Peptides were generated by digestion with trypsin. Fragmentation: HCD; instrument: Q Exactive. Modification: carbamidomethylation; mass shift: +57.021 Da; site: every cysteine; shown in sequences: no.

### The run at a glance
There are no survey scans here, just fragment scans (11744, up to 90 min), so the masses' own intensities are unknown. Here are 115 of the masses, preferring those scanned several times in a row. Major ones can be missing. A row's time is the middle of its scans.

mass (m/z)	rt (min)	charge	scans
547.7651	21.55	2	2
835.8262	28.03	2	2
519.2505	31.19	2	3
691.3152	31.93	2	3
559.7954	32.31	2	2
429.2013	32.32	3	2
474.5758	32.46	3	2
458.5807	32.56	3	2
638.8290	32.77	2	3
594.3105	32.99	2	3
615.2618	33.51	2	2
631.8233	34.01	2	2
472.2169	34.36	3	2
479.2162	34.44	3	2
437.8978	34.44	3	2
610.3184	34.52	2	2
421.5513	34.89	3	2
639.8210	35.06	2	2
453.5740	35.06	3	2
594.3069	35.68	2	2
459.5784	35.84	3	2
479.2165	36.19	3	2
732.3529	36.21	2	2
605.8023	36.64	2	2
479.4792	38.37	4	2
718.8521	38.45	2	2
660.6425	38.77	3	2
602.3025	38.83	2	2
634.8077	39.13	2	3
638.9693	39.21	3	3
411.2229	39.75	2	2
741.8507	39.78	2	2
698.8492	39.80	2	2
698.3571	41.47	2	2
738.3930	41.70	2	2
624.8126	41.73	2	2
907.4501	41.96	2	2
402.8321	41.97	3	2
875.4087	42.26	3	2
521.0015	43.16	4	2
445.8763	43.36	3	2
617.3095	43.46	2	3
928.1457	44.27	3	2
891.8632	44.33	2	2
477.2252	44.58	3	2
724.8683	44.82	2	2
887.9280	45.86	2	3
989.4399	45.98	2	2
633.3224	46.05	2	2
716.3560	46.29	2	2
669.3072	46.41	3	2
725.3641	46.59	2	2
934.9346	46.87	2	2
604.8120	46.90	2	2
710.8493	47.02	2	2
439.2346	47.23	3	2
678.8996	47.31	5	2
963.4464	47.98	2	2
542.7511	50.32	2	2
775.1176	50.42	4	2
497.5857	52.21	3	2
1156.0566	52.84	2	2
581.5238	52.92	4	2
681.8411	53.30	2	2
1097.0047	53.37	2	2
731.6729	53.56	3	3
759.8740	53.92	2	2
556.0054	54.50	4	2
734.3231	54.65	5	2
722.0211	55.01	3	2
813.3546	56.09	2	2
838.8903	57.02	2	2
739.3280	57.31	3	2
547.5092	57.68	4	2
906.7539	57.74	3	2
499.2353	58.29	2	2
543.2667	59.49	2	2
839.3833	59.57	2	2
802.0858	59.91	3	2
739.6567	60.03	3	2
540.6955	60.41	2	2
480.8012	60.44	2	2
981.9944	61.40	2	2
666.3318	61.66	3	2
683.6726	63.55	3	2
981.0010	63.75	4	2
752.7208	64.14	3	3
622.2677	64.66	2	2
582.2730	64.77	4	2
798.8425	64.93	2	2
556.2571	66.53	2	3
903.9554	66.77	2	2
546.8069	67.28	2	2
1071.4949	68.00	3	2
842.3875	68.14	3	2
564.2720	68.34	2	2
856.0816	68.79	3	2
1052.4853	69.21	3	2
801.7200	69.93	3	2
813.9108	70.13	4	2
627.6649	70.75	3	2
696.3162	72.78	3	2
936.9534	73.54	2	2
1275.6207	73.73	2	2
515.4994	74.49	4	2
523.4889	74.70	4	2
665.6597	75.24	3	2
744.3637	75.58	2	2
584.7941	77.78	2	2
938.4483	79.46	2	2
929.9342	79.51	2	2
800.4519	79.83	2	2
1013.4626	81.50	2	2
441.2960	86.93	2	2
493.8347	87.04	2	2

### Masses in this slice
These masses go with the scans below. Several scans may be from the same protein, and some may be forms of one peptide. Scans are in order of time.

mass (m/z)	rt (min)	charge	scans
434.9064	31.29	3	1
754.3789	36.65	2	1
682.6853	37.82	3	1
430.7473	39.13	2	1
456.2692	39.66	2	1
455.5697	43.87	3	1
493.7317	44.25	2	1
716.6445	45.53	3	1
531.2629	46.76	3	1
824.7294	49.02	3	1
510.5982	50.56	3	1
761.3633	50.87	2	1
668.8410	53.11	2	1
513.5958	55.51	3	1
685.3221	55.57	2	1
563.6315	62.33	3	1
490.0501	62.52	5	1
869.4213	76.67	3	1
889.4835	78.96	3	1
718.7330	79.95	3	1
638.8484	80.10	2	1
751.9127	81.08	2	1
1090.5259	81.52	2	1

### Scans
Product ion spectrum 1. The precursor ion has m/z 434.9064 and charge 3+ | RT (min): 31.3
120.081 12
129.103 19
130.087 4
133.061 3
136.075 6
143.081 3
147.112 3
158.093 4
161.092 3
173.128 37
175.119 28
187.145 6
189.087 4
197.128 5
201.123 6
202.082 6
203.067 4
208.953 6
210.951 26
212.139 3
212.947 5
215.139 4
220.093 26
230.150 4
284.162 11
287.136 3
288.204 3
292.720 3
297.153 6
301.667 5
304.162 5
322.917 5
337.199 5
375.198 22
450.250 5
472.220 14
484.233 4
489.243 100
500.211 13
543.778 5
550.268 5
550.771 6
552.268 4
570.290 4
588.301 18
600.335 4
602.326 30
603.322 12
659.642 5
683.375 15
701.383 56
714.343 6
Interpretation: TKETAGLINAER
Chance of being right: 99%
What each peak is: 158.093 is y(1)-NH3; 175.119 is y(1); 212.139 is b(2)-H2O; 230.150 is b(2); 287.136 is y(2)-NH3; 301.667 is y(5)++; 304.162 is y(2); 375.198 is y(3); 472.220 is y(4)-NH3; 489.243 is y(4); 570.290 is b(6)-H2O; 588.301 is b(6); 602.326 is y(5); 683.375 is b(7)-H2O; 701.383 is b(7)

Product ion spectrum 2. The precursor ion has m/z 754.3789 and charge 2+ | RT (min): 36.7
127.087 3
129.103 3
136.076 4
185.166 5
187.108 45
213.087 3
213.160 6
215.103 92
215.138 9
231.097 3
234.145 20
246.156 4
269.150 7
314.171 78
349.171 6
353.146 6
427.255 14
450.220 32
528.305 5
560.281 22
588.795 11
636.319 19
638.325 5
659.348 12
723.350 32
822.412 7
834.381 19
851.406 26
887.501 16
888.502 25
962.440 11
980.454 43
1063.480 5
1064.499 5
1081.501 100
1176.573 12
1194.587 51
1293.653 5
Interpretation: DVVLTEQSSVTDSK
Chance of being right: 99%
What each peak is: 129.103 is y(1)-H2O; 185.166 is int VL-CO; 187.108 is a(2); 213.087 is int TE-H2O; 213.160 is int VL; 215.103 is b(2); 215.138 is int LT; 231.097 is int TE; 234.145 is y(2); 314.171 is b(3); 349.171 is y(3); 427.255 is b(4); 450.220 is y(4); 528.305 is b(5); 588.795 is y(11)-H2O++; 636.319 is y(6); 638.325 is y(12)-H2O++; 723.350 is y(7); 834.381 is y(8)-NH3; 851.406 is y(8); 962.440 is y(9)-H2O; 980.454 is y(9); 1081.501 is y(10); 1176.573 is y(11)-H2O; 1194.587 is y(11); 1293.653 is y(12)

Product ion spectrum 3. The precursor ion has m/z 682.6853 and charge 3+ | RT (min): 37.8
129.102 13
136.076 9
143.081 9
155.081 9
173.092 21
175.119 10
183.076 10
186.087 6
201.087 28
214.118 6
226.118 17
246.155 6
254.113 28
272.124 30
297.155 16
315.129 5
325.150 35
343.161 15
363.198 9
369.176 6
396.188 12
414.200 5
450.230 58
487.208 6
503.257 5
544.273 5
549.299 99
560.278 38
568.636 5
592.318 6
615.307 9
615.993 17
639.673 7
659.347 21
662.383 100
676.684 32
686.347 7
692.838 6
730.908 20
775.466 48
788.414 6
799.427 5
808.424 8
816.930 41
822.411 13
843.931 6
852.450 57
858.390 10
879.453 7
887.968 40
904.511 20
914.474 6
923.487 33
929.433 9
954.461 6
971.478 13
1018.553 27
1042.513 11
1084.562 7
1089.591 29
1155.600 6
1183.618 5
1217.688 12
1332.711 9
Interpretation: EAAAAGDKDKANELLVSTSR
Chance of being right: 99%
What each peak is: 143.081 is int AA; 173.092 is a(2); 175.119 is y(1); 183.076 is b(2)-H2O; 186.087 is int AN; 201.087 is b(2); 214.118 is int AAA; 254.113 is b(3)-H2O; 272.124 is b(3); 315.129 is int ANE; 325.150 is b(4)-H2O; 343.161 is b(4); 363.198 is y(3); 396.188 is b(5)-H2O; 414.200 is b(5); 450.230 is y(4); 549.299 is y(5); 592.318 is y(17)+++; 615.993 is y(18)+++; 639.673 is y(19)+++; 662.383 is y(6); 676.684 is prec-H2O+++; 692.838 is b(14)++; 730.908 is y(13)++; 775.466 is y(7); 788.414 is y(14)++; 808.424 is y(15)-NH3++; 816.930 is y(15)++; 843.931 is y(16)-NH3++; 852.450 is y(16)++; 879.453 is y(17)-NH3++; 887.968 is y(17)++; 904.511 is y(8); 914.474 is y(18)-H2O++; 923.487 is y(18)++; 1018.553 is y(9); 1089.591 is y(10); 1217.688 is y(11); 1332.711 is y(12)

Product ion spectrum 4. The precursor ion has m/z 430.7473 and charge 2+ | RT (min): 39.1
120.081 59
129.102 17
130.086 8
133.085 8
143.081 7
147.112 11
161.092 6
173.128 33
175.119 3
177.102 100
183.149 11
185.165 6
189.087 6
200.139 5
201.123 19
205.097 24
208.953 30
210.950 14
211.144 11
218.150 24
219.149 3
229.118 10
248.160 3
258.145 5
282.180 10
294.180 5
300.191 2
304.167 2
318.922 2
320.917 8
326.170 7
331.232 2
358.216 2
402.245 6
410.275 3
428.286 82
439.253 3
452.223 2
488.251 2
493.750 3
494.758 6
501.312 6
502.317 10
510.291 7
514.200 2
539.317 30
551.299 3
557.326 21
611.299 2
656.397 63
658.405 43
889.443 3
Interpretation: GFVEPIAK
Chance of being right: 99%
What each peak is: 120.081 is imm. F; 129.102 is y(1)-H2O; 130.086 is y(1)-NH3; 147.112 is y(1); 177.102 is a(2); 183.149 is int PI-CO; 200.139 is y(2)-H2O; 201.123 is y(2)-NH3; 205.097 is b(2); 211.144 is int PI; 218.150 is y(2); 229.118 is int VE; 282.180 is int PIA; 304.167 is b(3); 326.170 is int VEP; 331.232 is y(3); 410.275 is y(4)-H2O; 428.286 is y(4); 439.253 is int VEPI; 539.317 is y(5)-H2O; 557.326 is y(5); 656.397 is y(6)

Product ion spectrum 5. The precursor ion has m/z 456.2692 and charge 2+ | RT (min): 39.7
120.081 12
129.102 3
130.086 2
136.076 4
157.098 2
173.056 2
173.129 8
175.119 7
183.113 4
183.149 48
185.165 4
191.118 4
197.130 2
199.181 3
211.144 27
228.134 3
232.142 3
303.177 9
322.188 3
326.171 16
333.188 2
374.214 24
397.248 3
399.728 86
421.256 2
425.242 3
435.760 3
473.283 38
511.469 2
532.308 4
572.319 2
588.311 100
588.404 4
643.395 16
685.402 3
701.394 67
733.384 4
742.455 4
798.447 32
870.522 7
Interpretation: IPLDVAAGR
Chance of being right: 99%
What each peak is: 175.119 is y(1); 183.149 is a(2); 211.144 is b(2); 232.142 is y(2); 303.177 is y(3); 326.171 is int PLD; 374.214 is y(4); 399.728 is y(8)++; 425.242 is int PLDV; 473.283 is y(5); 588.311 is y(6); 701.394 is y(7); 798.447 is y(8)

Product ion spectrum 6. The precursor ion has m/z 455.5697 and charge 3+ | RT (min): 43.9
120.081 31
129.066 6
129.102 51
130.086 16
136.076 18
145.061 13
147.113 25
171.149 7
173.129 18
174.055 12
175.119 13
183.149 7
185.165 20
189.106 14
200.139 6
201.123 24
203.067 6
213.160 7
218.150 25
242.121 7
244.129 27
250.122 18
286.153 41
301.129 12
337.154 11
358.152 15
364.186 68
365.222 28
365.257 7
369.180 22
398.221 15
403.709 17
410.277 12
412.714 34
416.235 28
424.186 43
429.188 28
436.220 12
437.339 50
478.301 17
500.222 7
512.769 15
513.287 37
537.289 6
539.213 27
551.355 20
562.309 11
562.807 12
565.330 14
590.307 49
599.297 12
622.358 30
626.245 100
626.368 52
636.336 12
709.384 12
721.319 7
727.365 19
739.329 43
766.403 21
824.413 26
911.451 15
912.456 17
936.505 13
Interpretation: AGYHAVGSGSLFAK
Chance of being right: 99%
What each peak is: 120.081 is imm. F; 129.066 is b(2); 129.102 is y(1)-H2O; 130.086 is y(1)-NH3; 136.076 is imm. Y; 147.113 is y(1); 200.139 is y(2)-H2O; 201.123 is y(2)-NH3; 218.150 is y(2); 244.129 is int VGS; 358.152 is int GYH; 365.222 is y(3); 429.188 is b(4); 478.301 is y(4); 500.222 is b(5); 537.289 is y(11)++; 565.330 is y(5); 599.297 is b(6); 622.358 is y(6); 709.384 is y(7); 766.403 is y(8); 936.505 is y(10)

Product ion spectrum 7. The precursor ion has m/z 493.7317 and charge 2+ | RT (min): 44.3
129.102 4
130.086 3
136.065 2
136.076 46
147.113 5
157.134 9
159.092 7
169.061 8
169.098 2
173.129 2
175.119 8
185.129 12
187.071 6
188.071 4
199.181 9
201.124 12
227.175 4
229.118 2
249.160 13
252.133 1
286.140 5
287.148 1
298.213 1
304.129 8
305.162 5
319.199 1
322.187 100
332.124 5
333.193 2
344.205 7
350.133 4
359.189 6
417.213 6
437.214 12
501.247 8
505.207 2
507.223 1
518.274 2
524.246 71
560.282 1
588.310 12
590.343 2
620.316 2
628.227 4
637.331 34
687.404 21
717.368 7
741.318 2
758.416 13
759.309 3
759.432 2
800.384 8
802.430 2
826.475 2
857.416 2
Interpretation: EGYISDFR
Chance of being right: 99%
What each peak is: 136.076 is imm. Y; 169.061 is b(2)-H2O; 173.129 is int IS-CO; 175.119 is y(1); 187.071 is b(2); 201.124 is int IS; 305.162 is y(2)-NH3; 322.187 is y(2); 332.124 is b(3)-H2O; 350.133 is b(3); 437.214 is y(3); 507.223 is y(4)-NH3; 524.246 is y(4); 637.331 is y(5); 857.416 is y(7)

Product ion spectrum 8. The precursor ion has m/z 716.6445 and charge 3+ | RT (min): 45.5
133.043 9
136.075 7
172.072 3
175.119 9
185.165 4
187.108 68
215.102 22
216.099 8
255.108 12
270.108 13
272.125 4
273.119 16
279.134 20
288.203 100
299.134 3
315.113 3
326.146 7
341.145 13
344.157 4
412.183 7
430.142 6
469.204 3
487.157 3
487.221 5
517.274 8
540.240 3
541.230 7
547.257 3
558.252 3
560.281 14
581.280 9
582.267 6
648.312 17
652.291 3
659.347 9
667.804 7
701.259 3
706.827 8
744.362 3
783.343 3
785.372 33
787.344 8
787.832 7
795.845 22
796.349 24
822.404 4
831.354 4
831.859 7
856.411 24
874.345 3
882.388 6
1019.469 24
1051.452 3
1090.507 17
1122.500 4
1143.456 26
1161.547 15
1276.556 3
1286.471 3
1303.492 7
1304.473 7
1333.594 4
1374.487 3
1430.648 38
Interpretation: DVGNTACPGDAAYAHMNDIR
Chance of being right: 99%
What each peak is: 133.043 is imm. C(cam); 136.075 is imm. Y; 172.072 is int GN; 175.119 is y(1); 187.108 is a(2); 215.102 is b(2); 216.099 is int NT; 255.108 is int GNT-H2O; 270.108 is int PGD; 272.125 is b(3); 273.119 is int GNT; 288.203 is y(2); 315.113 is int CPG; 341.145 is int PGDA; 344.157 is int GNTA; 412.183 is int PGDAA; 430.142 is int CPGD; 469.204 is b(5)-H2O; 487.221 is b(5); 517.274 is y(4); 540.240 is b(6)-H2O; 541.230 is b(6)-NH3; 558.252 is b(6); 581.280 is y(10)++; 648.312 is y(5); 701.259 is b(7)-NH3; 706.827 is y(13)-H2O++; 785.372 is y(6); 795.845 is y(14)++; 796.349 is y(14)++ 13C; 831.354 is y(15)++; 831.859 is y(15)++ 13C; 856.411 is y(7); 1019.469 is y(8); 1090.507 is y(9); 1161.547 is y(10); 1276.556 is y(11); 1333.594 is y(12); 1430.648 is y(13)

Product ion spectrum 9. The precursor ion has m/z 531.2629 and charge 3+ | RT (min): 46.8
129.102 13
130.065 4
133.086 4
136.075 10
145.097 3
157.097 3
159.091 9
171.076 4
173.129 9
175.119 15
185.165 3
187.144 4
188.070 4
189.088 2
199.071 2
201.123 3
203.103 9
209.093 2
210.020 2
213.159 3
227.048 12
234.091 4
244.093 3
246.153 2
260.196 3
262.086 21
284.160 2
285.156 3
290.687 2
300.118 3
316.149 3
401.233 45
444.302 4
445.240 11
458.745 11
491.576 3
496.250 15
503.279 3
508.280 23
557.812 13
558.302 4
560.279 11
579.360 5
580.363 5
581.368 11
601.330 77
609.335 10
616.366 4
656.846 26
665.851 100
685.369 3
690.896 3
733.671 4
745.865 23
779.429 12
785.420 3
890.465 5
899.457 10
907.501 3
Interpretation: TCESVVDVEELRR
Chance of being right: 99%
What each peak is: 175.119 is y(1); 234.091 is a(2); 262.086 is b(2); 316.149 is int ESV; 401.233 is y(6)++; 444.302 is y(3); 458.745 is y(7)++; 508.280 is y(8)++; 557.812 is y(9)++; 601.330 is y(10)++; 656.846 is y(11)-H2O++; 665.851 is y(11)++; 745.865 is y(12)++; 899.457 is y(7)-NH3

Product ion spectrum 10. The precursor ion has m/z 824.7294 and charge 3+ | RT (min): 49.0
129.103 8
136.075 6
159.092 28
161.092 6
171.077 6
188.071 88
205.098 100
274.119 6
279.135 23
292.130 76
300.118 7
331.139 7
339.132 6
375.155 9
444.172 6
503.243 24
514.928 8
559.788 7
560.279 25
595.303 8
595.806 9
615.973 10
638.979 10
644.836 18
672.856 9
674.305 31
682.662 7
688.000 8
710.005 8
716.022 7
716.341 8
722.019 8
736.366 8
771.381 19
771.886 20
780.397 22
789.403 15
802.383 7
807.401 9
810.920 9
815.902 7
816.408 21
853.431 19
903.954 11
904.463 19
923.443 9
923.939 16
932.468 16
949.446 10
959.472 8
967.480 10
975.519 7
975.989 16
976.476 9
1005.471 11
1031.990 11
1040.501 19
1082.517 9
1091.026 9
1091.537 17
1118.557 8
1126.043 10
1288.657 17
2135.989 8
Interpretation: STNKENPPHIAVSTTAGTGSETSW
Chance of being right: 99%
What each peak is: 159.092 is imm. W; 161.092 is a(2); 171.077 is b(2)-H2O; 205.098 is y(1); 274.119 is y(2)-H2O; 292.130 is y(2); 503.243 is b(9)++; 559.788 is b(10)++; 595.303 is b(11)++; 595.806 is b(11)++ 13C; 644.836 is b(12)++; 674.305 is b(6); 780.397 is b(15)-H2O++; 789.403 is b(15)++; 815.902 is b(16)-H2O++; 816.408 is b(16)-NH3++; 853.431 is b(17)++; 903.954 is b(18)++; 904.463 is b(18)++ 13C; 923.939 is b(19)-NH3++; 932.468 is b(19)++; 967.480 is b(20)-NH3++; 975.989 is b(20)++; 1005.471 is b(9); 1031.990 is b(21)-NH3++; 1040.501 is b(21)++; 1082.517 is b(22)-NH3++; 1091.026 is b(22)++; 1091.537 is b(22)++ 13C; 1118.557 is b(10); 1126.043 is b(23)-NH3++; 1288.657 is b(12)

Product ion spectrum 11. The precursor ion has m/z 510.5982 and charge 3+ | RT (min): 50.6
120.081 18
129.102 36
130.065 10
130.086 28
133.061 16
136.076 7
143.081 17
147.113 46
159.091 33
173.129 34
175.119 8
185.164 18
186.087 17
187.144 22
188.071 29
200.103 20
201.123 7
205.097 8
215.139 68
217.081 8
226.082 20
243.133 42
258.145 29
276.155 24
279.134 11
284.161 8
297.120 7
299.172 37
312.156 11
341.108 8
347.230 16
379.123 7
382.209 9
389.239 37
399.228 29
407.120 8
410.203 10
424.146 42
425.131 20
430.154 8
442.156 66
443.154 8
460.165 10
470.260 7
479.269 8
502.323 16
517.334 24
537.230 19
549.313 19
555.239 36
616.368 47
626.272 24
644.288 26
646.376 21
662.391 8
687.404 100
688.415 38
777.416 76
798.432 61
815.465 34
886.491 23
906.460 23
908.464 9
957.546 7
Interpretation: ENDTIAAQANLLEK
Chance of being right: 99%
What each peak is: 129.102 is y(1)-H2O; 130.086 is y(1)-NH3; 143.081 is int AA; 147.113 is y(1); 186.087 is int AN; 187.144 is int TI-CO; 200.103 is int AQ; 215.139 is int TI; 217.081 is int DT; 226.082 is b(2)-H2O; 243.133 is int LE; 258.145 is y(2)-H2O; 276.155 is y(2); 299.172 is int ANL; 341.108 is b(3)-H2O; 389.239 is y(3); 399.228 is y(7)-H2O++; 442.156 is b(4)-H2O; 460.165 is b(4); 470.260 is y(9)-H2O++; 479.269 is y(9)++; 502.323 is y(4); 555.239 is b(5)-H2O; 616.368 is y(5); 626.272 is b(6)-H2O; 644.288 is b(6); 687.404 is y(6); 798.432 is y(7)-NH3; 815.465 is y(7); 886.491 is y(8); 957.546 is y(9)

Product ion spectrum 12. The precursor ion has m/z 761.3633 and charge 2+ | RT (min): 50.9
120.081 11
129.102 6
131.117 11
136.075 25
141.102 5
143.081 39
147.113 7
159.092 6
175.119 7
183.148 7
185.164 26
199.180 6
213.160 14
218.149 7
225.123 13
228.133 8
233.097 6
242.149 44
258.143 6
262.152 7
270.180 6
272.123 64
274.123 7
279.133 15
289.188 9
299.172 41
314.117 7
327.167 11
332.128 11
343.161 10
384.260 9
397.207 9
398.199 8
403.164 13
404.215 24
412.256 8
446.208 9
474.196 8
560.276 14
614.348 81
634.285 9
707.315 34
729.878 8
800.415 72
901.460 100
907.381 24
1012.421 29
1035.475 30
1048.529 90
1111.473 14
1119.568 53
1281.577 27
Interpretation: AAEMAFTGEPIDAAK
Chance of being right: 99%
What each peak is: 120.081 is imm. F; 129.102 is y(1)-H2O; 143.081 is b(2); 147.113 is y(1); 218.149 is y(2); 272.123 is b(3); 289.188 is y(3); 314.117 is int AEM-H2O; 332.128 is int AEM; 397.207 is int GEPI; 403.164 is b(4); 404.215 is y(4); 446.208 is a(5); 474.196 is b(5); 614.348 is y(6); 800.415 is y(8); 901.460 is y(9); 1048.529 is y(10); 1119.568 is y(11)

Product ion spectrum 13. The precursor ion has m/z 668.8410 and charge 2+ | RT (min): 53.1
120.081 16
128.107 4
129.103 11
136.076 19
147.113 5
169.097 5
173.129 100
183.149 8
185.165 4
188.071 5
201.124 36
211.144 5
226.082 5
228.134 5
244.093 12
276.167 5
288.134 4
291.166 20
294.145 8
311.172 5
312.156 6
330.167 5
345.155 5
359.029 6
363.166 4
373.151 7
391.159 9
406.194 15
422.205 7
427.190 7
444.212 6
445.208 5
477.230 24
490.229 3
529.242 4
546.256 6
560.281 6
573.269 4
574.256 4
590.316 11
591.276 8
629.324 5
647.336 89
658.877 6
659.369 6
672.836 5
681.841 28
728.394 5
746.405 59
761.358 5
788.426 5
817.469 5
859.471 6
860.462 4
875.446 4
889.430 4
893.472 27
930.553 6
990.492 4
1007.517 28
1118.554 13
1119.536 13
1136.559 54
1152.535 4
Interpretation: TVENFVGLADGSK
Chance of being right: 99%
What each peak is: 120.081 is imm. F; 129.103 is y(1)-H2O; 147.113 is y(1); 173.129 is a(2); 201.124 is b(2); 226.082 is int EN-H2O; 244.093 is int EN; 291.166 is y(3); 312.156 is b(3)-H2O; 330.167 is b(3); 373.151 is int ENF-H2O; 391.159 is int ENF; 406.194 is y(4); 444.212 is b(4); 477.230 is y(5); 490.229 is int VENF; 573.269 is b(5)-H2O; 574.256 is b(5)-NH3; 590.316 is y(6); 591.276 is b(5); 629.324 is y(7)-H2O; 647.336 is y(7); 728.394 is y(8)-H2O; 746.405 is y(8); 893.472 is y(9); 990.492 is y(10)-NH3; 1007.517 is y(10); 1118.554 is y(11)-H2O; 1119.536 is y(11)-NH3; 1136.559 is y(11)

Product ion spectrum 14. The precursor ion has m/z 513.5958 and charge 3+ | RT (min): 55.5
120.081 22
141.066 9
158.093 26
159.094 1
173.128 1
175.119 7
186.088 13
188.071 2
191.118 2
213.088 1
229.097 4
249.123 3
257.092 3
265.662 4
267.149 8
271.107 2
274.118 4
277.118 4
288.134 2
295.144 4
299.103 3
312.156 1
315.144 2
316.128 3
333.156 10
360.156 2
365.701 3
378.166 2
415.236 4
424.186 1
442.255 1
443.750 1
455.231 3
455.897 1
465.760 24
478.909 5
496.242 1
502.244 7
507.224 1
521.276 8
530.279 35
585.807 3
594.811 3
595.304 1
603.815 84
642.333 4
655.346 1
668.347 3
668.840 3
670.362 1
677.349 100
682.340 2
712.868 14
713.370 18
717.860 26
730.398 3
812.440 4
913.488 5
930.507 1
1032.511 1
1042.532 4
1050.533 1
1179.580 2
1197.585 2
Interpretation: NAFFETVAEAQRR
Chance of being right: 99%
What each peak is: 120.081 is imm. F; 158.093 is a(2); 159.094 is a(2) 13C; 175.119 is y(1); 186.088 is b(2); 249.123 is int FE-CO; 265.662 is y(4)++; 267.149 is int FF-CO; 277.118 is int FE; 295.144 is int FF; 315.144 is b(3)-H2O; 316.128 is b(3)-NH3; 333.156 is b(3); 360.156 is int FET-H2O; 365.701 is y(6)++; 378.166 is int FET; 415.236 is y(7)++; 424.186 is int FFE; 442.255 is y(3)-NH3; 465.760 is y(8)++; 521.276 is y(9)-H2O++; 530.279 is y(9)++; 594.811 is y(10)-H2O++; 595.304 is y(10)-NH3++; 603.815 is y(10)++; 642.333 is y(5)-NH3; 668.347 is y(11)-H2O++; 668.840 is y(11)-NH3++; 677.349 is y(11)++; 712.868 is y(12)++; 713.370 is y(6)-NH3; 730.398 is y(6); 812.440 is y(7)-NH3; 913.488 is y(8)-NH3; 930.507 is y(8); 1042.532 is y(9)-NH3

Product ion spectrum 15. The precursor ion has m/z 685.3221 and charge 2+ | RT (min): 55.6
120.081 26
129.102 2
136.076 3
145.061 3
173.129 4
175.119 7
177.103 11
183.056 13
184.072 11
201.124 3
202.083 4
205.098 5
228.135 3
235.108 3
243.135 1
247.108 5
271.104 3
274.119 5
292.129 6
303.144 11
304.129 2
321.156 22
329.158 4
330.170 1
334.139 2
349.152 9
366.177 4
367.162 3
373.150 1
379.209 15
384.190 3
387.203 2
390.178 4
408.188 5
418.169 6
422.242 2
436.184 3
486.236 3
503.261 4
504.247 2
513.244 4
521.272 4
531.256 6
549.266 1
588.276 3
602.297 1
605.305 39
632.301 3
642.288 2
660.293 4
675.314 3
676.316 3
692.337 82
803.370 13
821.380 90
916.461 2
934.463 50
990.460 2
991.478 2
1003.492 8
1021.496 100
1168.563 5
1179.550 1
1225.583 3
Interpretation: GSGFSLESPEGFR
Chance of being right: 99%
What each peak is: 120.081 is imm. F; 145.061 is b(2); 173.129 is int SL-CO; 175.119 is y(1); 177.103 is int GF-CO; 184.072 is b(3)-H2O; 201.124 is int SL; 202.083 is b(3); 205.098 is int GF; 235.108 is int FS; 243.135 is int LE; 274.119 is int SGF-H2O; 292.129 is int SGF; 321.156 is a(4); 334.139 is int EGF; 349.152 is b(4); 379.209 is y(3); 408.188 is a(5); 418.169 is b(5)-H2O; 436.184 is b(5); 521.272 is a(6); 531.256 is b(6)-H2O; 549.266 is b(6); 588.276 is y(5)-NH3; 605.305 is y(5); 660.293 is b(7)-H2O; 675.314 is y(6)-NH3; 676.316 is prec-H2O++; 692.337 is y(6); 803.370 is y(7)-H2O; 821.380 is y(7); 916.461 is y(8)-H2O; 934.463 is y(8); 1003.492 is y(9)-H2O; 1021.496 is y(9); 1168.563 is y(10); 1225.583 is y(11)

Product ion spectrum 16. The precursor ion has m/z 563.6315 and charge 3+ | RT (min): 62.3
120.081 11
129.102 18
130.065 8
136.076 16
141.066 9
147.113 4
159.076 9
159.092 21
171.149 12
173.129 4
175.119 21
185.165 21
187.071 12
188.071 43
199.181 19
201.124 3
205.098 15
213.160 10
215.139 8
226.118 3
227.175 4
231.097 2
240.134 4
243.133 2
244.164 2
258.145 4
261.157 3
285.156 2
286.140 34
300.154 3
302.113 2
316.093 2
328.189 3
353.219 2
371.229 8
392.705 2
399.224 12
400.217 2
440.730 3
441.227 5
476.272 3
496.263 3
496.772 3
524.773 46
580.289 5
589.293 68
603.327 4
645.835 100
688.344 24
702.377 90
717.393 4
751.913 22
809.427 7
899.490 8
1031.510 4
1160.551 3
Interpretation: ADVLIEGFRPGVMER
Chance of being right: 99%
What each peak is: 120.081 is imm. F; 159.076 is a(2); 175.119 is y(1); 185.165 is int VL-CO; 187.071 is b(2); 199.181 is int LI-CO; 205.098 is int GF; 213.160 is int VL; 215.139 is int IE-CO; 227.175 is int LI; 243.133 is int IE; 258.145 is a(3); 286.140 is b(3); 300.154 is int IEG; 328.189 is int DVL; 371.229 is a(4); 399.224 is b(4); 496.263 is y(8)++; 524.773 is y(9)++; 580.289 is y(10)-H2O++; 589.293 is y(10)++; 645.835 is y(11)++; 688.344 is y(6); 702.377 is y(12)++; 751.913 is y(13)++; 809.427 is y(14)++; 1031.510 is y(9)-NH3; 1160.551 is y(10)-NH3

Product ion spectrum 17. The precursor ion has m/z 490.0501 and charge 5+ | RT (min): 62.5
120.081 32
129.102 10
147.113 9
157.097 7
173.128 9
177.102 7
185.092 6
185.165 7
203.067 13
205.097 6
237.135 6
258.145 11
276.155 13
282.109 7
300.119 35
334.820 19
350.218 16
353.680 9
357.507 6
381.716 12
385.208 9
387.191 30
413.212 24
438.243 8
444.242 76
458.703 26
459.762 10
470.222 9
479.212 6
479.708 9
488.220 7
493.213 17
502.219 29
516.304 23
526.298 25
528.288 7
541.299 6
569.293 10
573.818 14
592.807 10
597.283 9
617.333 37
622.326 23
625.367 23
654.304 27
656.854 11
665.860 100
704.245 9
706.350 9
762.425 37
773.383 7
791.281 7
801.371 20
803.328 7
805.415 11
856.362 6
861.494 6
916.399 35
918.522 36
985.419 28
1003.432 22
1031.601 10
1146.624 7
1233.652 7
Interpretation: IVHSCGFDSIPSDLGVHVLHEK
Chance of being right: 99%
What each peak is: 120.081 is imm. F; 129.102 is y(1)-H2O; 147.113 is y(1); 157.097 is int GV; 177.102 is int GF-CO; 185.092 is int PS; 185.165 is a(2); 203.067 is int DS; 205.097 is int GF; 237.135 is int VH; 258.145 is y(2)-H2O; 276.155 is y(2); 282.109 is int PSD-H2O; 300.119 is int PSD; 350.218 is b(3); 381.716 is y(6)++; 385.208 is int SIPS; 413.212 is y(3); 444.242 is y(12)+++; 458.703 is b(8)++; 459.762 is y(8)++; 470.222 is int PSDLG; 493.213 is b(9)-H2O++; 502.219 is b(9)++; 516.304 is y(9)++; 526.298 is y(4); 569.293 is int PSDLGV; 573.818 is y(10)++; 597.283 is b(5); 617.333 is y(11)++; 625.367 is y(5); 654.304 is b(6); 656.854 is y(12)-H2O++; 665.860 is y(12)++; 762.425 is y(6); 801.371 is b(7); 861.494 is y(7); 916.399 is b(8); 918.522 is y(8); 985.419 is b(9)-H2O; 1003.432 is b(9); 1031.601 is y(9); 1146.624 is y(10); 1233.652 is y(11)

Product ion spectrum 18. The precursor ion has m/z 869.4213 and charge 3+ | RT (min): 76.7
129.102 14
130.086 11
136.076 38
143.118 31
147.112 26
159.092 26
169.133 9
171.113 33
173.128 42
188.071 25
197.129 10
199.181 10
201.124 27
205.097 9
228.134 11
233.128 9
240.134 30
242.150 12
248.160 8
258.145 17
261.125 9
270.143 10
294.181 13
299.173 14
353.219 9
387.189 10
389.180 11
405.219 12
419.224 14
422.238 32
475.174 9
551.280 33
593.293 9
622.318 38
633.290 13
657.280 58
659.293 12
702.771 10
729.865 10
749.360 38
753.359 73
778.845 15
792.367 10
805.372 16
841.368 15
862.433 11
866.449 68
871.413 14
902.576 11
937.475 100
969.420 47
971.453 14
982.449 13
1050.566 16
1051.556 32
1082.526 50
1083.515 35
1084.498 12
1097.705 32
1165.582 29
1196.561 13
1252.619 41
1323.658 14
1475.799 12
Interpretation: IM(ox)MHQPSAGIGGSASDIAIMAEQFK
Chance of being right: 80%
Competing matches: IMM(ox)HQPSAGIGGSASDIAIMAEQFK (20%)
Too few site-determining ions to place the modification firmly.
What each peak is, assuming the first: 129.102 is y(1)-H2O; 130.086 is y(1)-NH3; 143.118 is int GI-CO; 147.112 is y(1); 171.113 is int GI; 197.129 is b(2)-CH4SO; 228.134 is int GIG; 233.128 is a(2); 242.150 is int AGI; 261.125 is b(2); 294.181 is y(2); 299.173 is int AGIG; 387.189 is int ASDI; 422.238 is y(3); 551.280 is y(4); 622.318 is y(5); 633.290 is b(13)-H2O++; 657.280 is b(5); 753.359 is y(6); 778.845 is b(16)++; 841.368 is b(7); 866.449 is y(7); 937.475 is y(8); 969.420 is b(9); 1050.566 is y(9); 1084.498 is b(22)-NH3++; 1165.582 is y(10); 1196.561 is b(12); 1252.619 is y(11); 1323.658 is y(12)

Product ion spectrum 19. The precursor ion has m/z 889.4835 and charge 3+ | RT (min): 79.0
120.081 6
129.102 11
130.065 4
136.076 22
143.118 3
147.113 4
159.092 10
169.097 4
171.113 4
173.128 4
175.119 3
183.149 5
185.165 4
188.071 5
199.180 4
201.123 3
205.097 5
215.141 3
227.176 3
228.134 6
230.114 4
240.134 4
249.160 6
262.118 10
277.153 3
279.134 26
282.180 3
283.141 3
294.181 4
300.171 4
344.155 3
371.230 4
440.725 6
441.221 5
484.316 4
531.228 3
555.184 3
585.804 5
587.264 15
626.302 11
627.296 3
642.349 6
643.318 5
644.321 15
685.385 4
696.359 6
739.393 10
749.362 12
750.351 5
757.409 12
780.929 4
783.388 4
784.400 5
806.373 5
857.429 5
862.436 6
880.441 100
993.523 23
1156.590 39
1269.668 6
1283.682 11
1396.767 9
Interpretation: IKEIIEQDVASGLIYLPSSSLDFK as its M+1 isotope
Chance of being right: 90%
What each peak is: 120.081 is imm. F; 129.102 is y(1)-H2O; 136.076 is imm. Y; 143.118 is int VA-CO; 147.113 is y(1); 171.113 is int VA; 173.128 is int SL-CO; 199.180 is int II-CO; 201.123 is int SL; 227.176 is int II; 277.153 is y(2)-NH3; 294.181 is y(2); 371.230 is b(3); 440.725 is y(8)++; 484.316 is b(4); 587.264 is int PSSSLD; 642.349 is b(12)++; 696.359 is y(6); 783.388 is y(7); 862.436 is y(8)-H2O; 880.441 is y(8); 993.523 is y(9); 1156.590 is y(10); 1269.668 is y(11); 1283.682 is b(12); 1396.767 is b(13)

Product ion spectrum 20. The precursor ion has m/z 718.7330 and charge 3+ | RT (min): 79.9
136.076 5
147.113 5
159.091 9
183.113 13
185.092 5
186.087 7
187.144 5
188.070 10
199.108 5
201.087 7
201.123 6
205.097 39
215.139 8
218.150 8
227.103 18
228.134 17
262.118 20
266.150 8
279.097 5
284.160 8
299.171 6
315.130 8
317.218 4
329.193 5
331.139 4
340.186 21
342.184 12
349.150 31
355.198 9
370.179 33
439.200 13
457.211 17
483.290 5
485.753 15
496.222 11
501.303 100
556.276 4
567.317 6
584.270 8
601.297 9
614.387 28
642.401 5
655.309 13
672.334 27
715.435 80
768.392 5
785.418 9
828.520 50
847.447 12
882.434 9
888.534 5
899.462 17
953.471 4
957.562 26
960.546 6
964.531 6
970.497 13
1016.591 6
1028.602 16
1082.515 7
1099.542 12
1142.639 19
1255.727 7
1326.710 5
Interpretation: GAVPELFNALNAEITLPSVAK
Chance of being right: 98%
What each peak is: 147.113 is y(1); 185.092 is int PS; 186.087 is int NA; 187.144 is int IT-CO; 199.108 is int PE-CO; 201.087 is int AE; 201.123 is y(2)-NH3; 215.139 is int IT; 218.150 is y(2); 227.103 is int PE; 228.134 is b(3); 262.118 is int FN; 266.150 is int PSV-H2O; 284.160 is int PSV; 299.171 is int NAL; 315.130 is int NAE; 317.218 is y(3); 340.186 is int PEL; 355.198 is int PSVA; 483.290 is y(5)-H2O; 501.303 is y(5); 567.317 is b(6); 601.297 is int PELFN; 614.387 is y(6); 672.334 is int PELFNA; 715.435 is y(7); 828.520 is y(8); 882.434 is b(9)-NH3; 899.462 is b(9); 957.562 is y(9); 1028.602 is y(10); 1142.639 is y(11); 1255.727 is y(12)

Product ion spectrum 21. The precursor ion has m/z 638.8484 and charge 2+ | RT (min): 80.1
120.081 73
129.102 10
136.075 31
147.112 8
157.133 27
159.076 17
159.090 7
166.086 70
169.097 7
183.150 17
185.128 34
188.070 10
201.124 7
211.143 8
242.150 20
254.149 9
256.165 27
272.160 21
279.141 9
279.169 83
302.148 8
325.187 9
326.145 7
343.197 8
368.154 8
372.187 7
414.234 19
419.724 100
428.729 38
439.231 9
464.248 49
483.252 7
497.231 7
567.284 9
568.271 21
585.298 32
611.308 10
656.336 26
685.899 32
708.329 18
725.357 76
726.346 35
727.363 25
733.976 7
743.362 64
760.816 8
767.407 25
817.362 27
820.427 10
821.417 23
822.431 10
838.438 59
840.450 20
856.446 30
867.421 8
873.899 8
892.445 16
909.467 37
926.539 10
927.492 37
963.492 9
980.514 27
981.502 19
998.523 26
Interpretation: SALQNAASIAALF
Chance of being right: 99%
What each peak is: 120.081 is imm. F; 157.133 is int AL-CO; 159.076 is b(2); 166.086 is y(1); 185.128 is int AL; 201.124 is int SI; 242.150 is int LQ; 254.149 is b(3)-H2O; 256.165 is int IAA; 272.160 is b(3); 279.169 is y(2); 343.197 is int AASI; 497.231 is b(5)-NH3; 567.284 is b(6)-H2O; 568.271 is b(6)-NH3; 585.298 is b(6); 656.336 is b(7); 725.357 is b(8)-H2O; 726.346 is b(8)-NH3; 743.362 is b(8); 838.438 is b(9)-H2O; 856.446 is b(9); 927.492 is b(10); 980.514 is b(11)-H2O; 981.502 is b(11)-NH3; 998.523 is b(11)

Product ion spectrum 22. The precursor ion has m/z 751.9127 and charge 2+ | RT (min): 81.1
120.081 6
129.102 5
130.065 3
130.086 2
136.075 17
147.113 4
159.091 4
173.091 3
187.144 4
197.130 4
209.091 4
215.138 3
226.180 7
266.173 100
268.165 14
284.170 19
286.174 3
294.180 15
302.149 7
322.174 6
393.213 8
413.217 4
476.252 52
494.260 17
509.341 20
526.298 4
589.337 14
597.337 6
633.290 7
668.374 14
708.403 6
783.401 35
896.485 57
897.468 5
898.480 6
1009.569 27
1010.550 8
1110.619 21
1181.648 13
Interpretation: (pyro)-QPIATILDAAIEHK
Chance of being right: 99%
What each peak is: 129.102 is y(1)-H2O; 130.086 is y(1)-NH3; 147.113 is y(1); 173.091 is int AT; 187.144 is int TI-CO; 197.130 is int TI-H2O; 209.091 is b(2); 215.138 is int TI; 268.165 is int IAT-H2O; 284.170 is y(2); 286.174 is int IAT; 294.180 is a(3); 322.174 is b(3); 393.213 is b(4); 413.217 is y(3); 476.252 is b(5)-H2O; 494.260 is b(5); 526.298 is y(4); 589.337 is b(6)-H2O; 597.337 is y(5); 668.374 is y(6); 783.401 is y(7); 896.485 is y(8); 1009.569 is y(9); 1110.619 is y(10); 1181.648 is y(11)

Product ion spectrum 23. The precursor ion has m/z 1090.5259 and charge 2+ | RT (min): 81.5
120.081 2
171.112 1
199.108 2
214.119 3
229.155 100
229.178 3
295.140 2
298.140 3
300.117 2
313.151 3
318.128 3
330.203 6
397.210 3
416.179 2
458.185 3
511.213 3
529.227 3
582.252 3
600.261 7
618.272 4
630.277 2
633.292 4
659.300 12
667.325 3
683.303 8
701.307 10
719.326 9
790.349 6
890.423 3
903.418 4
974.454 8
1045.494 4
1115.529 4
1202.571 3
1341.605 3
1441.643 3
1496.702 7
Interpretation: TTDASAATPEAVFDMIAASTPL
Chance of being right: 90%
What each peak is: 120.081 is imm. F; 171.112 is int AV; 199.108 is int TP; 229.155 is y(2); 298.140 is int PEA; 300.117 is b(3)-H2O; 318.128 is b(3); 330.203 is y(3); 397.210 is int PEAV; 458.185 is b(5)-H2O; 529.227 is b(6)-H2O; 600.261 is b(7)-H2O; 618.272 is b(7); 659.300 is int PEAVFD; 701.307 is b(8)-H2O; 719.326 is b(8); 1115.529 is b(12)

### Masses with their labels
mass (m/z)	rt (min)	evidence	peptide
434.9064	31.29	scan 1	TKETAGLINAER
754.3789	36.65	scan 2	DVVLTEQSSVTDSK
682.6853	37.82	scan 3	EAAAAGDKDKANELLVSTSR
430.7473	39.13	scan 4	GFVEPIAK
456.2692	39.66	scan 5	IPLDVAAGR
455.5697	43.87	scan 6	AGYHAVGSGSLFAK
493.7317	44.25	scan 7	EGYISDFR
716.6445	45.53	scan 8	DVGNTACPGDAAYAHMNDIR
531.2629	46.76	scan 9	TCESVVDVEELRR
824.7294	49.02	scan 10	STNKENPPHIAVSTTAGTGSETSW
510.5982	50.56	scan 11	ENDTIAAQANLLEK
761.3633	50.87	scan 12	AAEMAFTGEPIDAAK
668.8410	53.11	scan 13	TVENFVGLADGSK
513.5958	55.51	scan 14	NAFFETVAEAQRR
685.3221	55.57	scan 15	GSGFSLESPEGFR
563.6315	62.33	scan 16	ADVLIEGFRPGVMER
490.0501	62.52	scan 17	IVHSCGFDSIPSDLGVHVLHEK
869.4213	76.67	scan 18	IM(ox)MHQPSAGIGGSASDIAIMAEQFK (site uncertain)
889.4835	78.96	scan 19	IKEIIEQDVASGLIYLPSSSLDFK as its M+1 isotope
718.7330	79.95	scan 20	GAVPELFNALNAEITLPSVAK
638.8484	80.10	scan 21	SALQNAASIAALF
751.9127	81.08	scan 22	(pyro)-QPIATILDAAIEHK
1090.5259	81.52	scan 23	TTDASAATPEAVFDMIAASTPL